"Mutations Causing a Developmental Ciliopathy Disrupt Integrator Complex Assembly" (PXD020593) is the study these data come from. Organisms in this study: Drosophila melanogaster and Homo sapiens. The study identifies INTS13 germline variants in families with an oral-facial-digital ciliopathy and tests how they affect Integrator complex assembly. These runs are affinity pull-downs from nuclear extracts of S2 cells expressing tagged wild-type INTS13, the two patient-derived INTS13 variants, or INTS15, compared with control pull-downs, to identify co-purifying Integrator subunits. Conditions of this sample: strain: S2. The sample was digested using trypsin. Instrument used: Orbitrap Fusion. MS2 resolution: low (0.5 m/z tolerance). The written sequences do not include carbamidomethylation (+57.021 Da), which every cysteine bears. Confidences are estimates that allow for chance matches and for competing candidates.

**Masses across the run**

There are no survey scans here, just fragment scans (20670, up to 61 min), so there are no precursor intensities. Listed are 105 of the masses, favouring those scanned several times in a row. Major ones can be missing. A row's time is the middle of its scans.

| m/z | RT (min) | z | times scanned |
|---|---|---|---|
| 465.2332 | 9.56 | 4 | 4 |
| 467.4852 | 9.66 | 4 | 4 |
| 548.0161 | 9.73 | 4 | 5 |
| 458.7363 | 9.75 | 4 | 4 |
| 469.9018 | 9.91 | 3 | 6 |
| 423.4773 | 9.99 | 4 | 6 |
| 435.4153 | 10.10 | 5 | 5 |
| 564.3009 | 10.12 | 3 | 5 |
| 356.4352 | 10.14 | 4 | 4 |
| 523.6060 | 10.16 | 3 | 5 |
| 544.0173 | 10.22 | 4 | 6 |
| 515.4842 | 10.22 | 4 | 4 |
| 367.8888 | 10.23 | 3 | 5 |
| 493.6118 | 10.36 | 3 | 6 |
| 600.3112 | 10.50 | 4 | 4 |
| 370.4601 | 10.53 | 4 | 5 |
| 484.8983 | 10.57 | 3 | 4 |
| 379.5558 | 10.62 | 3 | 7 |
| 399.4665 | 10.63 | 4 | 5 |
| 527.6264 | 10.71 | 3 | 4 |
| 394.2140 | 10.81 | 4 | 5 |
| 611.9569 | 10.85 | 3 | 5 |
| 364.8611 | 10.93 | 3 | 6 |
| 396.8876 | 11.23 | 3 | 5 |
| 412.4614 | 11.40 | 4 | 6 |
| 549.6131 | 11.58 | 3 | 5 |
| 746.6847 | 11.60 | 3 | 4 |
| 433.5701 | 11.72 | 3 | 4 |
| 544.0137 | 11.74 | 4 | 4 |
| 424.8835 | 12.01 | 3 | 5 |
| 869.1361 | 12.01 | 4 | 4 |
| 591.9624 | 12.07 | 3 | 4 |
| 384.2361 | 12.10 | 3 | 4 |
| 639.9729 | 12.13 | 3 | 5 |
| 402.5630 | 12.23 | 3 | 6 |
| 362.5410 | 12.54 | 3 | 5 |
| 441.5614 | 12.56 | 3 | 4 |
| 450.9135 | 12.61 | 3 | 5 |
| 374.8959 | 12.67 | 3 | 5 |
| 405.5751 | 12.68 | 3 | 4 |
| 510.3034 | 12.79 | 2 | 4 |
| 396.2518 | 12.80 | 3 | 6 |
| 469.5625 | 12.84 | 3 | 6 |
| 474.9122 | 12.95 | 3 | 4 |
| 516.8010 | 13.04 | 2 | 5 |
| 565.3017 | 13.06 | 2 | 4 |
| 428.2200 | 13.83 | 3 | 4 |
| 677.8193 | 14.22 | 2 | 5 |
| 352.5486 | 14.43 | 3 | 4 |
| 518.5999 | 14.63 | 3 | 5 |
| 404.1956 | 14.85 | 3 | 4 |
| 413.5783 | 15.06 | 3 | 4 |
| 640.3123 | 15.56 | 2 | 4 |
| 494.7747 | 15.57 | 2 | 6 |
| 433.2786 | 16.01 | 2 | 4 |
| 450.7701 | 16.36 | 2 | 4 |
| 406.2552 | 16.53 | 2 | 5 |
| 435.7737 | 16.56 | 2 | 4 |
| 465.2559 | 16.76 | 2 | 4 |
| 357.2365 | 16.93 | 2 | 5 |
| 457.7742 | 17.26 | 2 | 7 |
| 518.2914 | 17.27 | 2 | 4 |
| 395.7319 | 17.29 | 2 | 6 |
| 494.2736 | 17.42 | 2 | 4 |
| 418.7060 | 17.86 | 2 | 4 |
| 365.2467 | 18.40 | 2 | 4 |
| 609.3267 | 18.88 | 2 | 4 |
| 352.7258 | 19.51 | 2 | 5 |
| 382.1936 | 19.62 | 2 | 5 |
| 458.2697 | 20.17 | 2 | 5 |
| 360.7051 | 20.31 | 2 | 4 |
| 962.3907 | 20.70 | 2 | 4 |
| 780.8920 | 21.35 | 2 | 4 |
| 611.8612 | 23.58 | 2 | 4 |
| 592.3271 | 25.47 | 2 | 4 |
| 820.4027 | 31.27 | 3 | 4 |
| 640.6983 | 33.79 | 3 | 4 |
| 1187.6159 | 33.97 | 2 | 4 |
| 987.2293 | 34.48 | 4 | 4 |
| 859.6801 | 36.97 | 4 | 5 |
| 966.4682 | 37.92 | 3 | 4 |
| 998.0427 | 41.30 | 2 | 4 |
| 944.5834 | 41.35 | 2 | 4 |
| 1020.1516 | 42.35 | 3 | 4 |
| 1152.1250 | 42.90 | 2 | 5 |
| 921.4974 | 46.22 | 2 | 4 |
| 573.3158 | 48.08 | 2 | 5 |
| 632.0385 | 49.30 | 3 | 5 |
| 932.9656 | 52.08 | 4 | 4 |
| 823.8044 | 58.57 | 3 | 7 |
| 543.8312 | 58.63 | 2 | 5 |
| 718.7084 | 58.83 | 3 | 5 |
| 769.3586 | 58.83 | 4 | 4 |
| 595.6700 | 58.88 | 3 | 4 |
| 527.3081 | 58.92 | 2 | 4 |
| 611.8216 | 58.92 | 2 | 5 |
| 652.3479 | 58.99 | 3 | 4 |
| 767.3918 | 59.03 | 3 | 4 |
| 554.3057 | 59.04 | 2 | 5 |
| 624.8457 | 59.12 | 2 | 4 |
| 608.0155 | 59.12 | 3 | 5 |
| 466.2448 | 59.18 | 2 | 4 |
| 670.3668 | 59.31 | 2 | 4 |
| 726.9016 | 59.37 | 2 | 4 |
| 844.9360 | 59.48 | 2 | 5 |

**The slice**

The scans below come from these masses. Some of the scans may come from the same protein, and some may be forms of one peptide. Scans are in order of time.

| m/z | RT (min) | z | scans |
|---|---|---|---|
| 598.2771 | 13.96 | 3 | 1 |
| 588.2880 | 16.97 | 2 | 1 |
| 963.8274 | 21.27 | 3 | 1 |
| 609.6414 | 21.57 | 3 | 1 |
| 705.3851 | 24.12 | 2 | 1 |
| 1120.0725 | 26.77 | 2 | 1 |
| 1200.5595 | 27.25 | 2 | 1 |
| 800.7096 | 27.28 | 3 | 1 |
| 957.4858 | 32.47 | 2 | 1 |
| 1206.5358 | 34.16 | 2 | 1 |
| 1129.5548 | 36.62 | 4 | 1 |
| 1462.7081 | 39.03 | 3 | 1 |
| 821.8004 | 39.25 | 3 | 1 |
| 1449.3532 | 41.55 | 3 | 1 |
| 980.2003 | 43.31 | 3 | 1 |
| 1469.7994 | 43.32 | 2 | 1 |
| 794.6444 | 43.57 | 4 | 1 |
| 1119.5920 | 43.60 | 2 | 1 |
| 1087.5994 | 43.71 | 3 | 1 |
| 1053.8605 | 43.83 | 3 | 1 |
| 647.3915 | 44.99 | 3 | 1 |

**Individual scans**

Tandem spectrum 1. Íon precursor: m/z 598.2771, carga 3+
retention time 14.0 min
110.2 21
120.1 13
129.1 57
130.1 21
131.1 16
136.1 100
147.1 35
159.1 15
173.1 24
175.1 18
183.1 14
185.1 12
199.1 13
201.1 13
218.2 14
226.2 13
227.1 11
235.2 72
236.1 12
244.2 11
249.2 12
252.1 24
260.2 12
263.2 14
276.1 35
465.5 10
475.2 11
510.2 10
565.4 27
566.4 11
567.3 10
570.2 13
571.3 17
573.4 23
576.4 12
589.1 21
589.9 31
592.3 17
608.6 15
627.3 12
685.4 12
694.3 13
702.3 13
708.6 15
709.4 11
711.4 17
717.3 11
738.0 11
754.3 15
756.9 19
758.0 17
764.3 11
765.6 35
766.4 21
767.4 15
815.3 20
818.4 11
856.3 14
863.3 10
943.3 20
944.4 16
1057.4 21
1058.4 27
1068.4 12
Candidates:
- YVNSLSHEVCEQEAK, 99%
Peak identities:
y1-H2O	129.1
imm(Y)	136.1
y1	147.1
y2-NH3	201.1
y2	218.2
a2	235.2
b2	263.2
y4	475.2
y9^2+	565.4
y6	764.3
y13^2+	765.6
y7	863.3

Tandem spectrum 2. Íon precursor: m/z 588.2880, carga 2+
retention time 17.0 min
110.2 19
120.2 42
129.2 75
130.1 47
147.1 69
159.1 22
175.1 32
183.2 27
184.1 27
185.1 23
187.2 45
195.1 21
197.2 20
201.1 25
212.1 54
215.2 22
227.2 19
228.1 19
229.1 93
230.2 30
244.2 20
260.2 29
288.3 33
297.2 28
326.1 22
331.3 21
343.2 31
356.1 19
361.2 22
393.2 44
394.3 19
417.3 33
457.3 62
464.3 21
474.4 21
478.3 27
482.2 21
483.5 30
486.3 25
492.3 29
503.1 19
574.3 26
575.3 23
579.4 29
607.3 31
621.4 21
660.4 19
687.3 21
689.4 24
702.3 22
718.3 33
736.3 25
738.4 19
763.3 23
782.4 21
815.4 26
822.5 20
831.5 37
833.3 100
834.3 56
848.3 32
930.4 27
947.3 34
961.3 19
Candidates:
- NNNPEEFAIK, 99%
Peak identities:
imm(F)	120.2
y1-H2O	129.2
y1	147.1
a2	201.1
b2-NH3	212.1
b2	229.1
y2	260.2
b3-NH3	326.1
y3	331.3
b3	343.2
y7^2+	417.3
y8^2+	474.4
y4	478.3
precursor-H2O^2+	579.4
y5	607.3
y6	736.3
y7-H2O	815.4
y7	833.3
y7 isotope	834.3
y8	947.3

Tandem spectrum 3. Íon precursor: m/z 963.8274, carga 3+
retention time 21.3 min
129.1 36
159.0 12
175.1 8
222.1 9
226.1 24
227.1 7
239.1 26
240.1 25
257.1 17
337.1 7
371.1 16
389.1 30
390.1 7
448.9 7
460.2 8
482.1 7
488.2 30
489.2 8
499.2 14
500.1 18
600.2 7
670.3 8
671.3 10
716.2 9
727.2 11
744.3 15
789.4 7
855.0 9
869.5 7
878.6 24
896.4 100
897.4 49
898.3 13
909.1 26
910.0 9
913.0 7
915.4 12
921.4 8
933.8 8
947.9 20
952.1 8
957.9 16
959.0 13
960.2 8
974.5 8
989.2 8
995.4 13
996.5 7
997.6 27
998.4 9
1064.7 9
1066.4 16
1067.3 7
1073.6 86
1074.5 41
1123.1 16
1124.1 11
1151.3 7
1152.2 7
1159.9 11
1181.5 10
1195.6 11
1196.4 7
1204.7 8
Candidates:
- KQPQYVPTMPNSSHLDAVPQATPINR, 99%
Peak identities:
b2^2+	129.1
y1	175.1
b2-H2O	239.1
b2	257.1
b3-NH3	337.1
y8^2+	448.9
y4	499.2
y5	600.2
y6	671.3
y13^2+ or y20^3+	716.2
b6-NH3	727.2
b6	744.3
b14-H2O^2+	789.4
b15^2+	855.0
y24^3+	878.6
y8	896.4
y8 isotope	897.4
y17^2+	909.1
y25^3+	921.4
b17^2+	947.9
precursor-H2O^3+	957.9
y18^2+	974.5
y9	995.4
y9 isotope	996.5
b18^2+	997.6
y10	1066.4
y10 isotope	1067.3
y20^2+	1073.6
y21^2+	1123.1
y11	1181.5
y22^2+	1204.7

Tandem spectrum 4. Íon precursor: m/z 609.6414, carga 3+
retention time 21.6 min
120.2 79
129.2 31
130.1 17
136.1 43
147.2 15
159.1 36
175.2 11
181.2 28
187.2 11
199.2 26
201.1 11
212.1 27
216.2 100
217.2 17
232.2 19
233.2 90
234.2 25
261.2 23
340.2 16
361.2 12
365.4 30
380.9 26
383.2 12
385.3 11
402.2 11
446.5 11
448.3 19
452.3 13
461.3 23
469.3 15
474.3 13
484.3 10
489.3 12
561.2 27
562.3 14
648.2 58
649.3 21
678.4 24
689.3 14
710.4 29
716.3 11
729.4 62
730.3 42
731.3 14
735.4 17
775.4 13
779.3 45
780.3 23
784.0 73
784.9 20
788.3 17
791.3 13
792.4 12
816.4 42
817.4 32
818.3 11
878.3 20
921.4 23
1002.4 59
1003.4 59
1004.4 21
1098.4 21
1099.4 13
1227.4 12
Candidates:
- LFPNKEGYVMSSIEGR, 99%
Peak identities:
imm(F)	120.2
imm(Y)	136.1
y1	175.2
y3^2+	181.2
y2	232.2
a2	233.2
b2	261.2
b3-H2O	340.2
y3	361.2
b6^2+	365.4
y4	474.3
y5	561.2
y6	648.2
y6 isotope	649.3
y12^2+	678.4
b6	729.4
y13^2+	735.4
y7	779.3
y7 isotope	780.3
y14^2+	784.0
y8	878.3
y10	1098.4
y10 isotope	1099.4
y11	1227.4

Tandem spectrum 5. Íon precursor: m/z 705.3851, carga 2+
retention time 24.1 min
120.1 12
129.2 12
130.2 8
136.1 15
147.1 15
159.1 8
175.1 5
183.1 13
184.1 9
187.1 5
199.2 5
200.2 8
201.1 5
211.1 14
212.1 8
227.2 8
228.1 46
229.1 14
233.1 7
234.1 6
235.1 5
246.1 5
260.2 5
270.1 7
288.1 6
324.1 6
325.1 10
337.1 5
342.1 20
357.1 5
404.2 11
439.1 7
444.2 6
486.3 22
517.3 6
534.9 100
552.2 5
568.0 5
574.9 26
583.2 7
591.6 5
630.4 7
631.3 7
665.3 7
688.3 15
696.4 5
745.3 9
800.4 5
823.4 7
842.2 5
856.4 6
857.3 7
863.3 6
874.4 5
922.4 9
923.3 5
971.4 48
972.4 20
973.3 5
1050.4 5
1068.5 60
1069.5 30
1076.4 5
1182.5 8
Candidates:
- LNNPPEDLISAVK, 99%
Peak identities:
y1-H2O	129.2
y1	147.1
a2	200.2
b2-NH3	211.1
b2 or y2-H2O	228.1
y2	246.1
b3-H2O	324.1
b3-NH3	325.1
b3	342.1
y4	404.2
b4	439.1
y9^2+	486.3
y5	517.3
y10^2+	534.9
y6	630.4
b6	665.3
precursor-H2O^2+	696.4
y7	745.3
y8-H2O	856.4
y8-NH3	857.3
y8	874.4
y9	971.4
y9 isotope	972.4
y10-H2O	1050.4
y10	1068.5
y10 isotope	1069.5
b10-NH3	1076.4
y11	1182.5

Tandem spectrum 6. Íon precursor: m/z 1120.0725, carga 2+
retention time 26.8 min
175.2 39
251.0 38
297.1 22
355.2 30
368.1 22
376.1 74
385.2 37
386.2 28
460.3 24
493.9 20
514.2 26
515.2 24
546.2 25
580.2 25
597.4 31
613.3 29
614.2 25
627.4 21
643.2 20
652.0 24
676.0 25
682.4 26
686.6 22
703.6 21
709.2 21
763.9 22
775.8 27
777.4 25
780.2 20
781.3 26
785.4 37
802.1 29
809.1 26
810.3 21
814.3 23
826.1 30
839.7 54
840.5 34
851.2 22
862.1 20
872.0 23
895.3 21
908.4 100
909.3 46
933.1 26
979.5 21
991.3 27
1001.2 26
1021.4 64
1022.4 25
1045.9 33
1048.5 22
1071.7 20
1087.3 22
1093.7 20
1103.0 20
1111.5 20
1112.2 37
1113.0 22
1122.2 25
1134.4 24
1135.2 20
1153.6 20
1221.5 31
Candidates:
- LFDVNTQAESIIGAHEEPIR, 99%
Peak identities:
y1	175.2
y3-NH3	368.1
b3	376.1
y3	385.2
y4	514.2
y5	643.2
y12^2+	676.0
y6	780.2
y15^2+	826.1
y7	851.2
y8	908.4
y8 isotope	909.3
y9	1021.4
y9 isotope	1022.4
b10-H2O	1087.3
y10	1134.4
y11	1221.5

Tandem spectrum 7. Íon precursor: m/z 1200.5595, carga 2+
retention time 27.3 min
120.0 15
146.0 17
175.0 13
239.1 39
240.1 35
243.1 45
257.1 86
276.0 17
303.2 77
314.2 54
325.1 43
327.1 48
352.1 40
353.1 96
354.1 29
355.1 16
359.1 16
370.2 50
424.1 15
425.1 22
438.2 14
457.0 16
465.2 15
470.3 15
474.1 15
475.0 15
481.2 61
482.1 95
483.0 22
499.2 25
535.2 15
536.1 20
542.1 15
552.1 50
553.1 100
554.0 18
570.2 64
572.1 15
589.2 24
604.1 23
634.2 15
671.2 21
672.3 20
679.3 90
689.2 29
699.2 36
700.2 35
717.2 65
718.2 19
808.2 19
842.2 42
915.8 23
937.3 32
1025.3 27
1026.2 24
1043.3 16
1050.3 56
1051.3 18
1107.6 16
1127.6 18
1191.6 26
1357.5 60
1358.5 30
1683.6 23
Candidates:
- QQIEAFPNDPPILEETCDQR, 99%
Peak identities:
imm(F)	120.0
y1	175.0
b2-H2O	239.1
b2	257.1
y2	303.2
b3-H2O	352.1
b3-NH3	353.1
b3-NH3 isotope	354.1
b3	370.2
b4-H2O	481.2
b4-NH3	482.1
b4-NH3 isotope	483.0
b4	499.2
b5-H2O	552.1
b5	570.2
y5	679.3
a6	689.2
b6	717.2
b6 isotope	718.2
y6	808.2
y14^2+	842.2
y15^2+	915.8
y7	937.3
b9	1043.3
y8	1050.3
y8 isotope	1051.3
y19-H2O^2+	1127.6
precursor-H2O^2+	1191.6
y11	1357.5
y11 isotope	1358.5
y14	1683.6

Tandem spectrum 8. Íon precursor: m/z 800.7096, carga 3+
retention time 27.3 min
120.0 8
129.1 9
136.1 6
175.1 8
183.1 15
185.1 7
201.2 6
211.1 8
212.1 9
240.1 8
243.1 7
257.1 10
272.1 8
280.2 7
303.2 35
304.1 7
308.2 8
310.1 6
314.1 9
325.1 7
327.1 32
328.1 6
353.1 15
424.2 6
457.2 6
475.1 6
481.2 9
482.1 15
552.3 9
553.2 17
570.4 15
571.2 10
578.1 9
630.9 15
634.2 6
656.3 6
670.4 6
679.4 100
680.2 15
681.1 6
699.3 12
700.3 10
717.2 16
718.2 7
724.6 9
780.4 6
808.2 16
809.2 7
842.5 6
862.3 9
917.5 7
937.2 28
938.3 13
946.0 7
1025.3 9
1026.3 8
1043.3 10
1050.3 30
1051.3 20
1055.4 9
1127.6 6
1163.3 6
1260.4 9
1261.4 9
The same neutral mass as scan 7, in a different charge state and at about the same time. Shared peaks include that scan's b6, b9, y1, y2, y6, y7, y8 and y14^2+.
Candidates:
- QQIEAFPNDPPILEETCDQR, 99%
Peak identities:
imm(F)	120.0
b2^2+	129.1
y1	175.1
b2	257.1
y2	303.2
b3-NH3	353.1
b4-H2O	481.2
b4-NH3	482.1
b5-H2O	552.3
b5-NH3	553.2
b5 or b10^2+	570.4
y4	578.1
y10^2+	630.9
y11-H2O^2+	670.4
y11^2+ or y5	679.4
b6-H2O	699.3
b6	717.2
b6 isotope	718.2
y6	808.2
y6 isotope	809.2
y14^2+	842.5
y7	937.2
y7 isotope	938.3
b9-H2O	1025.3
b9	1043.3
y8	1050.3
y8 isotope	1051.3
y19-H2O^2+	1127.6
y9	1163.3
y10	1260.4
y10 isotope	1261.4

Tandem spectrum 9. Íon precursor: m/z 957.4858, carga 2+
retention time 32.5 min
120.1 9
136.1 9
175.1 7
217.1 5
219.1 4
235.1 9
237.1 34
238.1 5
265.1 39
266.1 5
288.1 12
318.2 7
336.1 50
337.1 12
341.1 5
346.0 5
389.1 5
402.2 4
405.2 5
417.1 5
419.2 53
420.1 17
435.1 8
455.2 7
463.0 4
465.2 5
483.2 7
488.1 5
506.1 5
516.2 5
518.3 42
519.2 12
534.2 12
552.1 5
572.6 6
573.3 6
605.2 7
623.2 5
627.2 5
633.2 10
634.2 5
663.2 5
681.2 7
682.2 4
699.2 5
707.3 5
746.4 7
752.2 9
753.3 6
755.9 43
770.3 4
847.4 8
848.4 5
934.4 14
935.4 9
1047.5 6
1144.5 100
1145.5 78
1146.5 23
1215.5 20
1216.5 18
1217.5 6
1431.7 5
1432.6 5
Candidates:
- TYAFSEAPLSTIDVPFR, 99%
Peak identities:
imm(F)	120.1
imm(Y)	136.1
y1	175.1
a2	237.1
b2	265.1
b3-H2O	318.2
b3	336.1
y3-NH3	402.2
y3	419.2
y3 isotope	420.1
a4	455.2
b4-H2O	465.2
b4	483.2
y4	518.3
y4 isotope	519.2
b5-H2O	552.1
y5	633.2
y5 isotope	634.2
b6-H2O	681.2
b6	699.2
y6	746.4
b7-H2O	752.2
b7	770.3
y7	847.4
y7 isotope	848.4
y8	934.4
y8 isotope	935.4
y9	1047.5
y10	1144.5
y10 isotope	1145.5
y11	1215.5
y11 isotope	1216.5
y13	1431.7
y13 isotope	1432.6

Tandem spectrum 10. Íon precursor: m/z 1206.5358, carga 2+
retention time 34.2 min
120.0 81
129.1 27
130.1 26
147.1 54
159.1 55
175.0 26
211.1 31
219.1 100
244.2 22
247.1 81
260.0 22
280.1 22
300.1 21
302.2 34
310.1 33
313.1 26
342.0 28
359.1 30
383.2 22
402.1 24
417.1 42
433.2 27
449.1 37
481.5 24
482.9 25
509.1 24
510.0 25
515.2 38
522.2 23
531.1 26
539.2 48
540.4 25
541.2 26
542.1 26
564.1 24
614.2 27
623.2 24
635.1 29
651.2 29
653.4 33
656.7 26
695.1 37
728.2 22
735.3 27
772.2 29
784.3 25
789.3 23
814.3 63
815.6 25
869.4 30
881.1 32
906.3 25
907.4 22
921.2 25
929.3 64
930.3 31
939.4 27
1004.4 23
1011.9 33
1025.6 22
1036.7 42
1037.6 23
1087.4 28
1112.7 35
Candidates:
- FVFDWDAGEDTSIDYNNLYK, 90%
Peak identities:
y1-H2O	129.1
y1	147.1
imm(W)	159.1
a2	219.1
b2	247.1
y2	310.1
b4	509.1
y5	651.2
b5	695.1
y6	814.3
b7	881.1
y7	929.3
y7 isotope	930.3

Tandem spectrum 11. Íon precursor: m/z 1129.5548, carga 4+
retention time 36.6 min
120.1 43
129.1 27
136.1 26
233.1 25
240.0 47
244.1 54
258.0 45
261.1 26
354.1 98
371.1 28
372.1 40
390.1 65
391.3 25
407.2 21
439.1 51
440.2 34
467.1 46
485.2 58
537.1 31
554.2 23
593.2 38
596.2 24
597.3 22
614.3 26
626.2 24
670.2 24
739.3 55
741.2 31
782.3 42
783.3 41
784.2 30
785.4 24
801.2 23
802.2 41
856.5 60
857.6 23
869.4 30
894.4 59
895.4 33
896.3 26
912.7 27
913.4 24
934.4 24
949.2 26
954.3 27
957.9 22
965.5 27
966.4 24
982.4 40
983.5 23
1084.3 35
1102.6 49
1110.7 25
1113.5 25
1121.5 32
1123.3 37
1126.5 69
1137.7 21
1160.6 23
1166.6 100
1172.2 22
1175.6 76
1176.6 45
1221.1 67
Candidates:
- EQNIEQ(deam)IYPVNALSFHNVYQTFATGGSDGIVNIWDGFNKK, 25%
- EQNIEQIYPVNALSFHNVYQTFATGGSDGIVNIWDGFNKK via the M+1 peak, 20%
- EQNIEQIYPVN(deam)ALSFHNVYQTFATGGSDGIVNIWDGFNKK, 20%
- EQNIEQIYPVNALSFHN(deam)VYQTFATGGSDGIVNIWDGFNKK, 15%
- anything else, 20%
A deamidated peptide is hard to tell from a heavier isotope of the unmodified one.
Peak identities for the leading candidate:
imm(F)	120.1
imm(Y)	136.1
b2-H2O	240.0
b2	258.0
b3-H2O	354.1
y3-H2O	371.1
b3	372.1
b4	485.2
y5	593.2
b5-H2O	596.2
b5	614.3
b7	856.5
b7 isotope	857.6
y7	894.4
y7 isotope	895.4
y9	1121.5
y32^3+	1166.6

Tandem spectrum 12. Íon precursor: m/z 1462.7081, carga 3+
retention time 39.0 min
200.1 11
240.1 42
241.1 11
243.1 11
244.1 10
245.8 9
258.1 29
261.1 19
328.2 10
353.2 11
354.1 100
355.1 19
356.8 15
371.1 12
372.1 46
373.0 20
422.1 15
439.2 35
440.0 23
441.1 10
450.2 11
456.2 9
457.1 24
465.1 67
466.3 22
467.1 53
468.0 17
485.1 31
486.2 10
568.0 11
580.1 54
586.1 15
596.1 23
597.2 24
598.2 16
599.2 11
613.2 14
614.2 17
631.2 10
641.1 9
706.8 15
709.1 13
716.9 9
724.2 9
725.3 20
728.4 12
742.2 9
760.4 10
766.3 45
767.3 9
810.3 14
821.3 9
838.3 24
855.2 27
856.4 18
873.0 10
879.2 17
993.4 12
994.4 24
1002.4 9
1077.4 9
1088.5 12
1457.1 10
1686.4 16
Candidates:
- EQNIEQIYPVNALSFHNVYQTFATGGSDGIVNIWDGFNK, 90%
Peak identities:
b2-H2O	240.1
y2-H2O or b4^2+	243.1
b2	258.1
y2	261.1
b3-H2O	354.1
b3	372.1
a4	457.1
y4	465.1
y4 isotope	466.3
b4-H2O	467.1
b4-H2O isotope	468.0
b4	485.1
b4 isotope	486.2
y5	580.1
b5-H2O	596.1
b5-NH3	597.2
b5	614.2
b6-H2O	724.2
b6-NH3	725.3
b6	742.2
y6	766.3
y6 isotope	767.3
b7-NH3	838.3
y7	879.2
y8	993.4

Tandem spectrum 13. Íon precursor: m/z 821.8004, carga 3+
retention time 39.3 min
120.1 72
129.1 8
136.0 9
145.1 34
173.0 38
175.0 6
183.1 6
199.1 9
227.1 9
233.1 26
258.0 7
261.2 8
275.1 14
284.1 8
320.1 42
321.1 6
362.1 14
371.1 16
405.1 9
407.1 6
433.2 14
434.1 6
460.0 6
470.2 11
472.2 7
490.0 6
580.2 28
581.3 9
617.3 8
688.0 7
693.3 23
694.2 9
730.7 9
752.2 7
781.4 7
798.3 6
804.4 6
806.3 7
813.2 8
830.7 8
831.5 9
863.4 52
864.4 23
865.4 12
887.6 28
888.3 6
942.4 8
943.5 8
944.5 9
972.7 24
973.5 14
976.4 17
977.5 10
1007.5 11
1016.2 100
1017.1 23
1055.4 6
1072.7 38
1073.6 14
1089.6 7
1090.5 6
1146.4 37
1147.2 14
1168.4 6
Candidates:
- TAFISGLLVNDKDLIGLIFANTK, 99%
Peak identities:
imm(F)	120.1
y1-H2O	129.1
a2	145.1
b2	173.0
b3	320.1
y3	362.1
a4	405.1
y4 or b4	433.2
y5	580.2
y5 isotope	581.3
b13^2+	688.0
y6	693.3
y6 isotope	694.2
y14^2+	781.4
y7	806.3
y8	863.4
y8 isotope	864.4
y16^2+	887.6
b18^2+	942.4
y17^2+	944.5
y18^2+	972.7
y9	976.4
y9 isotope	977.5
y19^2+ or b19^2+	1016.2
y20^2+	1072.7
y10	1089.6
y21^2+	1146.4

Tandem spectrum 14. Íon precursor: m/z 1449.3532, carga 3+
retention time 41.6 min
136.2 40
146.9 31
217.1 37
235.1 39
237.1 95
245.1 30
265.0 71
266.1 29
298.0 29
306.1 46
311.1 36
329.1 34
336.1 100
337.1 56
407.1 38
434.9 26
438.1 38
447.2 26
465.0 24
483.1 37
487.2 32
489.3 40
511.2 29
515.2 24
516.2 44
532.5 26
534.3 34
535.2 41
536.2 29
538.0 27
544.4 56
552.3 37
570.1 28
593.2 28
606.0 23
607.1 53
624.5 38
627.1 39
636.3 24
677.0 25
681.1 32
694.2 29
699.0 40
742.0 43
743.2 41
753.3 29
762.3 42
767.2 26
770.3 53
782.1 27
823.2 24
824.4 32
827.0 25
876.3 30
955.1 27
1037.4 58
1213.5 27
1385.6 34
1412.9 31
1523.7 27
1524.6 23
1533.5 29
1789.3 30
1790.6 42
Compared with scan 9, this peptide measures about 2432.08 Da heavier. Shared peaks include scan 9's b2, b3, b4 and b7.
Candidates:
- TYAFSEAPLSTIDVPFRNPSDADAWAPFLETLTDAEMEK, 90%
Peak identities:
imm(Y)	136.2
y1	146.9
a2	237.1
b2	265.0
b3	336.1
y3	407.1
b4-H2O	465.0
b4	483.1
y4	536.2
b5	570.1
y5	607.1
y13^2+	762.3
b7	770.3
y7	823.2
y9	1037.4
y13	1523.7
y13 isotope	1524.6
y27^2+	1533.5
y32^2+	1789.3

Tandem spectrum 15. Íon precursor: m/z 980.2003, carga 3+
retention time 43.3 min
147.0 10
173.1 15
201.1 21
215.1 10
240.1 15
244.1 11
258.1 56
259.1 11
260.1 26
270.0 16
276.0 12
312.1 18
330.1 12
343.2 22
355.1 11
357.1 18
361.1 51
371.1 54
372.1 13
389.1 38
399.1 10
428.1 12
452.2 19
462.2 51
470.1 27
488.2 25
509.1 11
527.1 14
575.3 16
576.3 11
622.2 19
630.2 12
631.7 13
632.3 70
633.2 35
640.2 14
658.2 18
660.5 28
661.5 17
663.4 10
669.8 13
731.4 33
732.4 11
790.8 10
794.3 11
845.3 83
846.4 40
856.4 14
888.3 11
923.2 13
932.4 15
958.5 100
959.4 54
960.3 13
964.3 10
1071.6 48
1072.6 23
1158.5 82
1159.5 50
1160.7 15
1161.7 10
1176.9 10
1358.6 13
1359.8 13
Candidates:
- STSIVGLTDEYTALESLSLINVGLTTLK, 99%
Peak identities:
y1	147.0
b3-H2O	258.1
y2	260.1
b3	276.0
y3-H2O	343.2
y3	361.1
b4-H2O	371.1
b4-H2O isotope	372.1
b4	389.1
y4	462.2
b5-H2O	470.1
b5	488.2
b6-H2O	527.1
y5	575.3
y6	632.3
y6 isotope	633.2
b7-H2O	640.2
b7	658.2
b13^2+	669.8
y7	731.4
y7 isotope	732.4
b15^2+	790.8
y8	845.3
y8 isotope	846.4
b9-H2O	856.4
y9	958.5
y9 isotope	959.4
y10	1071.6
y10 isotope	1072.6
y11	1158.5
y11 isotope	1159.5
y13	1358.6

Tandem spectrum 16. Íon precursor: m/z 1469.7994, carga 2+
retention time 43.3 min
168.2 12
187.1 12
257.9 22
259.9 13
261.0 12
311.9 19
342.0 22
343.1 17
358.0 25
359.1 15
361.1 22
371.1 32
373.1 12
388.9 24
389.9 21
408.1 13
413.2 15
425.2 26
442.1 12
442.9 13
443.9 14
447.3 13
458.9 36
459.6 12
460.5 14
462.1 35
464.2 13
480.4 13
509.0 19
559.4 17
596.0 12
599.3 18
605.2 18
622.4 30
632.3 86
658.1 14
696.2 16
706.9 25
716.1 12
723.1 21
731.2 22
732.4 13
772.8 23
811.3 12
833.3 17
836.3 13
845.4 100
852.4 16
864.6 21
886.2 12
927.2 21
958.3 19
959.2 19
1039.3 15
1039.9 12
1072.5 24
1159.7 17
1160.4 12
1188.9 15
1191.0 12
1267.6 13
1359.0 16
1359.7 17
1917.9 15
Same neutral mass as scan 15, in a different charge state and at about the same time. Recurring here: that scan's b4, b7, y2, y3, y4, y6, y8 and y9.
Candidates:
- STSIVGLTDEYTALESLSLINVGLTTLK, 90%
Peak identities:
b3-H2O	257.9
y2	259.9
y3	361.1
b4-H2O	371.1
b4	388.9
y4	462.1
y6	632.3
b7	658.1
y7 or a8	731.2
y16^2+	836.3
y8	845.4
y9	958.3
b12	1267.6
y18-H2O	1917.9

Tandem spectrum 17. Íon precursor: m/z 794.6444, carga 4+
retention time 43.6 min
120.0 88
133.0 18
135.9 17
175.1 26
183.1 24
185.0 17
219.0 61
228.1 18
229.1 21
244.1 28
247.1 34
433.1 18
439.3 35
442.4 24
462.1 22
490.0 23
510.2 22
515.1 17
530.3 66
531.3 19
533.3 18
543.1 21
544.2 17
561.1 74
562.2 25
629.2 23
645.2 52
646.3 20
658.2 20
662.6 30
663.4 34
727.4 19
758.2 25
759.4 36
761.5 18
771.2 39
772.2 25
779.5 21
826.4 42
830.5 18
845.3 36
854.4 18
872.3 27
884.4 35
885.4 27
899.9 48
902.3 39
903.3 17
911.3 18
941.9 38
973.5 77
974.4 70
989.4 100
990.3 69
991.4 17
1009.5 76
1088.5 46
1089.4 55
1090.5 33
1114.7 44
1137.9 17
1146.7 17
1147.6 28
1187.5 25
Candidates:
- FVQDAPLLDCAFM(ox)DIVHVVSGSLDNQLR, 99%
Peak identities:
imm(F)	120.0
y1	175.1
a2	219.0
b2-H2O	229.1
b2	247.1
a4	462.1
b4	490.0
y4	530.3
y4 isotope	531.3
b5-H2O	543.1
b5	561.1
b5 isotope	562.2
y5	645.2
y5 isotope	646.3
b6	658.2
y6	758.2
b7	771.2
b7 isotope	772.2
y15^2+	826.4
y7	845.3
b8	884.4
y16^2+	899.9
y8	902.3
y8 isotope	903.3
y17^2+	973.5
y9	989.4
y9 isotope	990.3
y18^2+	1009.5
y10	1088.5
y19^2+	1089.4
y20^2+	1146.7
y11	1187.5

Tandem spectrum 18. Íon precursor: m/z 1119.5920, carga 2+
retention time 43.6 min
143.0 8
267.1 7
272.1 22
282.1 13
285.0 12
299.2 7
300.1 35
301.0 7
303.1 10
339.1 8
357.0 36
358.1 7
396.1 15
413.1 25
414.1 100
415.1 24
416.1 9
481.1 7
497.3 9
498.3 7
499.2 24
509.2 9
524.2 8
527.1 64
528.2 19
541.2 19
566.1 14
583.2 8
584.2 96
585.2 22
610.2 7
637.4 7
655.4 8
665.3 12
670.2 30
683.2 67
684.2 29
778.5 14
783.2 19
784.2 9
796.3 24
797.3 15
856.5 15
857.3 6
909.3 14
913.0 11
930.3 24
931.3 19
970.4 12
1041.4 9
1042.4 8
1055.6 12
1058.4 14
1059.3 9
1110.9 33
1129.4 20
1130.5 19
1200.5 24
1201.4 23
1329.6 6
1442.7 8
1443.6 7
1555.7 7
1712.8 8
Candidates:
- (ac)-SGIGGIGVLLEAAQFLEQHEK, 99%
Peak identities:
a3	272.1
b3-H2O	282.1
b3	300.1
b4-H2O	339.1
b4	357.0
b4 isotope	358.1
b5-H2O or y3-NH3	396.1
y3	413.1
b5	414.1
b5 isotope	415.1
a6	499.2
b6-H2O	509.2
y4-NH3	524.2
b6	527.1
b6 isotope	528.2
y4	541.2
b7-H2O	566.1
b7	584.2
b7 isotope	585.2
b8-H2O or y11^2+	665.3
y5	670.2
b8	683.2
b8 isotope	684.2
y13^2+	778.5
y6	783.2
y6 isotope	784.2
b9	796.3
b9 isotope	797.3
y15^2+	856.5
b10	909.3
y16^2+	913.0
y7	930.3
y8-NH3	1041.4
y8-NH3 isotope	1042.4
y8	1058.4
y8 isotope	1059.3
precursor-H2O^2+	1110.9
y9	1129.4
y10	1200.5
y10 isotope	1201.4
y11	1329.6
y12	1442.7
y12 isotope	1443.6
y13	1555.7

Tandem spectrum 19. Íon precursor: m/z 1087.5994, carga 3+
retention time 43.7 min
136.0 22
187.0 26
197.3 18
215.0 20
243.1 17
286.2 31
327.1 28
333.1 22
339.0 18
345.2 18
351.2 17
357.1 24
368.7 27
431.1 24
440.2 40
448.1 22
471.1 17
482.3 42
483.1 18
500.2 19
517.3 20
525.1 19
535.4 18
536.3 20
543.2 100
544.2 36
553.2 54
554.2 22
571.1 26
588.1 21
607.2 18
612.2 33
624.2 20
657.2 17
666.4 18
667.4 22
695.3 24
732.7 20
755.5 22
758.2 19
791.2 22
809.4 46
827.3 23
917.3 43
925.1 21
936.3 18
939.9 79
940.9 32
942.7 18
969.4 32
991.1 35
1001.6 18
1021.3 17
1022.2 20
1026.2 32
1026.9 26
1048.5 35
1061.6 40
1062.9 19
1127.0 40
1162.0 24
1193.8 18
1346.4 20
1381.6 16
Candidates:
- TITALAIAALAEAATPYGIESFDSVLKPLWK, 90%
Peak identities:
imm(Y)	136.0
a2	187.0
b2	215.0
b6^2+	286.2
y2	333.1
b5-H2O	482.3
b5-H2O isotope	483.1
b5	500.2
y4	543.2
y4 isotope	544.2
b6-H2O	553.2
b6-H2O isotope	554.2
b6	571.1
b7-H2O	666.4
b8	755.5
y16^2+	939.9
y18^2+	1026.2
y19^2+	1061.6
y21^2+	1162.0
y26^2+	1381.6

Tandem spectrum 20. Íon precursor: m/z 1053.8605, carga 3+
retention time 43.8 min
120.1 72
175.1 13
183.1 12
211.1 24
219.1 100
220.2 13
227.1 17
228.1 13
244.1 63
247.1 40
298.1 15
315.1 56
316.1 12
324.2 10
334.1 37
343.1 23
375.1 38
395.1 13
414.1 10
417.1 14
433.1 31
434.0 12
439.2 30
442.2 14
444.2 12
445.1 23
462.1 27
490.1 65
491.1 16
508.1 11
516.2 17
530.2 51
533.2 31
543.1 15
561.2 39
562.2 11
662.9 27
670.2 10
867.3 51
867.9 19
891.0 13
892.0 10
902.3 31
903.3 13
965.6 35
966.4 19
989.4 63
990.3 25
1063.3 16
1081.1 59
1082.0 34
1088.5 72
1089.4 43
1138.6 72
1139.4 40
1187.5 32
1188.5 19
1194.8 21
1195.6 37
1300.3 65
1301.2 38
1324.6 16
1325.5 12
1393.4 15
Against scan 17, this peptide measures about 15.99 Da lighter. Shared peaks include that scan's b4, b5, y1, y4, y8, y9, y10 and y11. Moved by the same mass, divided by the ion's charge: that scan's y17^2+ to 965.6, y19^2+ to 1081.1, y20^2+ to 1138.6.
Candidates:
- FVQDAPLLDCAFMDIVHVVSGSLDNQLR, 99%
Peak identities:
imm(F)	120.1
y1	175.1
a2	219.1
b2	247.1
b3	375.1
a4	462.1
b4	490.1
b4 isotope	491.1
y4	530.2
b5-H2O	543.1
b5	561.2
b5 isotope	562.2
y12^2+	662.9
y24^3+	891.0
y8	902.3
y8 isotope	903.3
y17^2+	965.6
y9	989.4
y9 isotope	990.3
y19^2+	1081.1
y10	1088.5
y10 isotope	1089.4
y20^2+	1138.6
y11	1187.5
y11 isotope	1188.5
y21^2+	1194.8
y23^2+	1300.3
y12	1324.6
y12 isotope	1325.5
y25^2+	1393.4

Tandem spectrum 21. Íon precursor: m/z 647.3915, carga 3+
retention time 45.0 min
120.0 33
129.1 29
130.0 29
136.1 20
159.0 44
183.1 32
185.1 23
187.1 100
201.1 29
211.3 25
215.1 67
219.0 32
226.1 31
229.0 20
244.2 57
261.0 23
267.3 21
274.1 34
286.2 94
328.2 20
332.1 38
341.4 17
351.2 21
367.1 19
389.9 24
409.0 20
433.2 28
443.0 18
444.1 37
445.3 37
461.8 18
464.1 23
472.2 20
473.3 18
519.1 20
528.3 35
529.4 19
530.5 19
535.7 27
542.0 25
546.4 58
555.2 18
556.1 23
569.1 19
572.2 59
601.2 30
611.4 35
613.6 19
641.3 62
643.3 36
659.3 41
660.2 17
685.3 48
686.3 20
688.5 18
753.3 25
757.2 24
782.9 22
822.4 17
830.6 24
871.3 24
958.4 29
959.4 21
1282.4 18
Candidates:
- TLAFLIPLLSWIQSLPK, 99%
Peak identities:
imm(F)	120.0
y1-H2O	129.1
imm(W)	159.0
a2	187.1
b2	215.1
y2-H2O	226.1
y2	244.2
b3	286.2
b4	433.2
y4	444.1
b5-H2O	528.3
b5	546.4
y5-NH3	555.2
y5	572.2
b6	659.3
b6 isotope	660.2
y6	685.3
y6 isotope	686.3
y7	871.3
y8	958.4
y8 isotope	959.4

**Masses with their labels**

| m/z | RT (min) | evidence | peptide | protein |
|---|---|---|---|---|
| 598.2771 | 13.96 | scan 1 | YVNSLSHEVCEQEAK | Mnt |
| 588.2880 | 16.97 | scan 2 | NNNPEEFAIK | Snr1 |
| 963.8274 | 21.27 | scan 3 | KQPQYVPTMPNSSHLDAVPQATPINR | Snr1 |
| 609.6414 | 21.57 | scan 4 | LFPNKEGYVMSSIEGR | a variant or close relative of Bub3 |
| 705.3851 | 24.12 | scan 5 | LNNPPEDLISAVK | Bub3 |
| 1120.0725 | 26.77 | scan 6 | LFDVNTQAESIIGAHEEPIR | Bub3 |
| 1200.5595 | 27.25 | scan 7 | QQIEAFPNDPPILEETCDQR | Snr1 |
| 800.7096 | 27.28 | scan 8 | QQIEAFPNDPPILEETCDQR | Snr1 |
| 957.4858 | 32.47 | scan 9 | TYAFSEAPLSTIDVPFR | Snr1 |
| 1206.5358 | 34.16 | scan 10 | FVFDWDAGEDTSIDYNNLYK | Probable ATP-dependent RNA helicase DDX23 (Q9VJ74) |
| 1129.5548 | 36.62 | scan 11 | EQNIEQ(deam)IYPVNALSFHNVYQTFATGGSDGIVNIWDGFNKK (uncertain) | Bub3 |
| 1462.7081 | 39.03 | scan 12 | EQNIEQIYPVNALSFHNVYQTFATGGSDGIVNIWDGFNK | Bub3 |
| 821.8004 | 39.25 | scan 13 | TAFISGLLVNDKDLIGLIFANTK | Irbp |
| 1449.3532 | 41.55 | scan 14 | TYAFSEAPLSTIDVPFRNPSDADAWAPFLETLTDAEMEK | Snr1 |
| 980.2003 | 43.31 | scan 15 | STSIVGLTDEYTALESLSLINVGLTTLK | Anp32a |
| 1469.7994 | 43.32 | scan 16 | STSIVGLTDEYTALESLSLINVGLTTLK | Anp32a |
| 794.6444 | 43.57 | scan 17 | FVQDAPLLDCAFM(ox)DIVHVVSGSLDNQLR | Bub3 |
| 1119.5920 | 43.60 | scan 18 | (ac)-SGIGGIGVLLEAAQFLEQHEK | Mnt |
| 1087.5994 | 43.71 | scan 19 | TITALAIAALAEAATPYGIESFDSVLKPLWK | Sf3b1 |
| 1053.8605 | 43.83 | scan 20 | FVQDAPLLDCAFMDIVHVVSGSLDNQLR | Bub3 |
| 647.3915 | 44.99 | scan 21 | TLAFLIPLLSWIQSLPK | Probable ATP-dependent RNA helicase DDX23 (Q9VJ74) |

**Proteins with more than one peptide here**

- Scans 1 and 18: 2 peptides of Max-binding protein MNT (Mnt, M9NGP0). These scans cover residues 2-22 and 504-518 of its 790 residues.
- Scans 2, 3, 7, 8, 9 and 14: 5 peptides of GH08712p (Snr1, Q24090). These scans cover residues 112-137, 227-246, 272-281 and 310-348 of its 370 residues.
- Scans 4, 5, 6, 11, 12, 17 and 20: 6 peptides of Mitotic checkpoint control protein (Bub3, O76523) or of its close relatives.
- Scans 10 and 21: 2 peptides of Probable ATP-dependent RNA helicase DDX23 (Dmel\CG10333, Q9VJ74). These scans cover residues 275-294 and 445-461 of its 822 residues.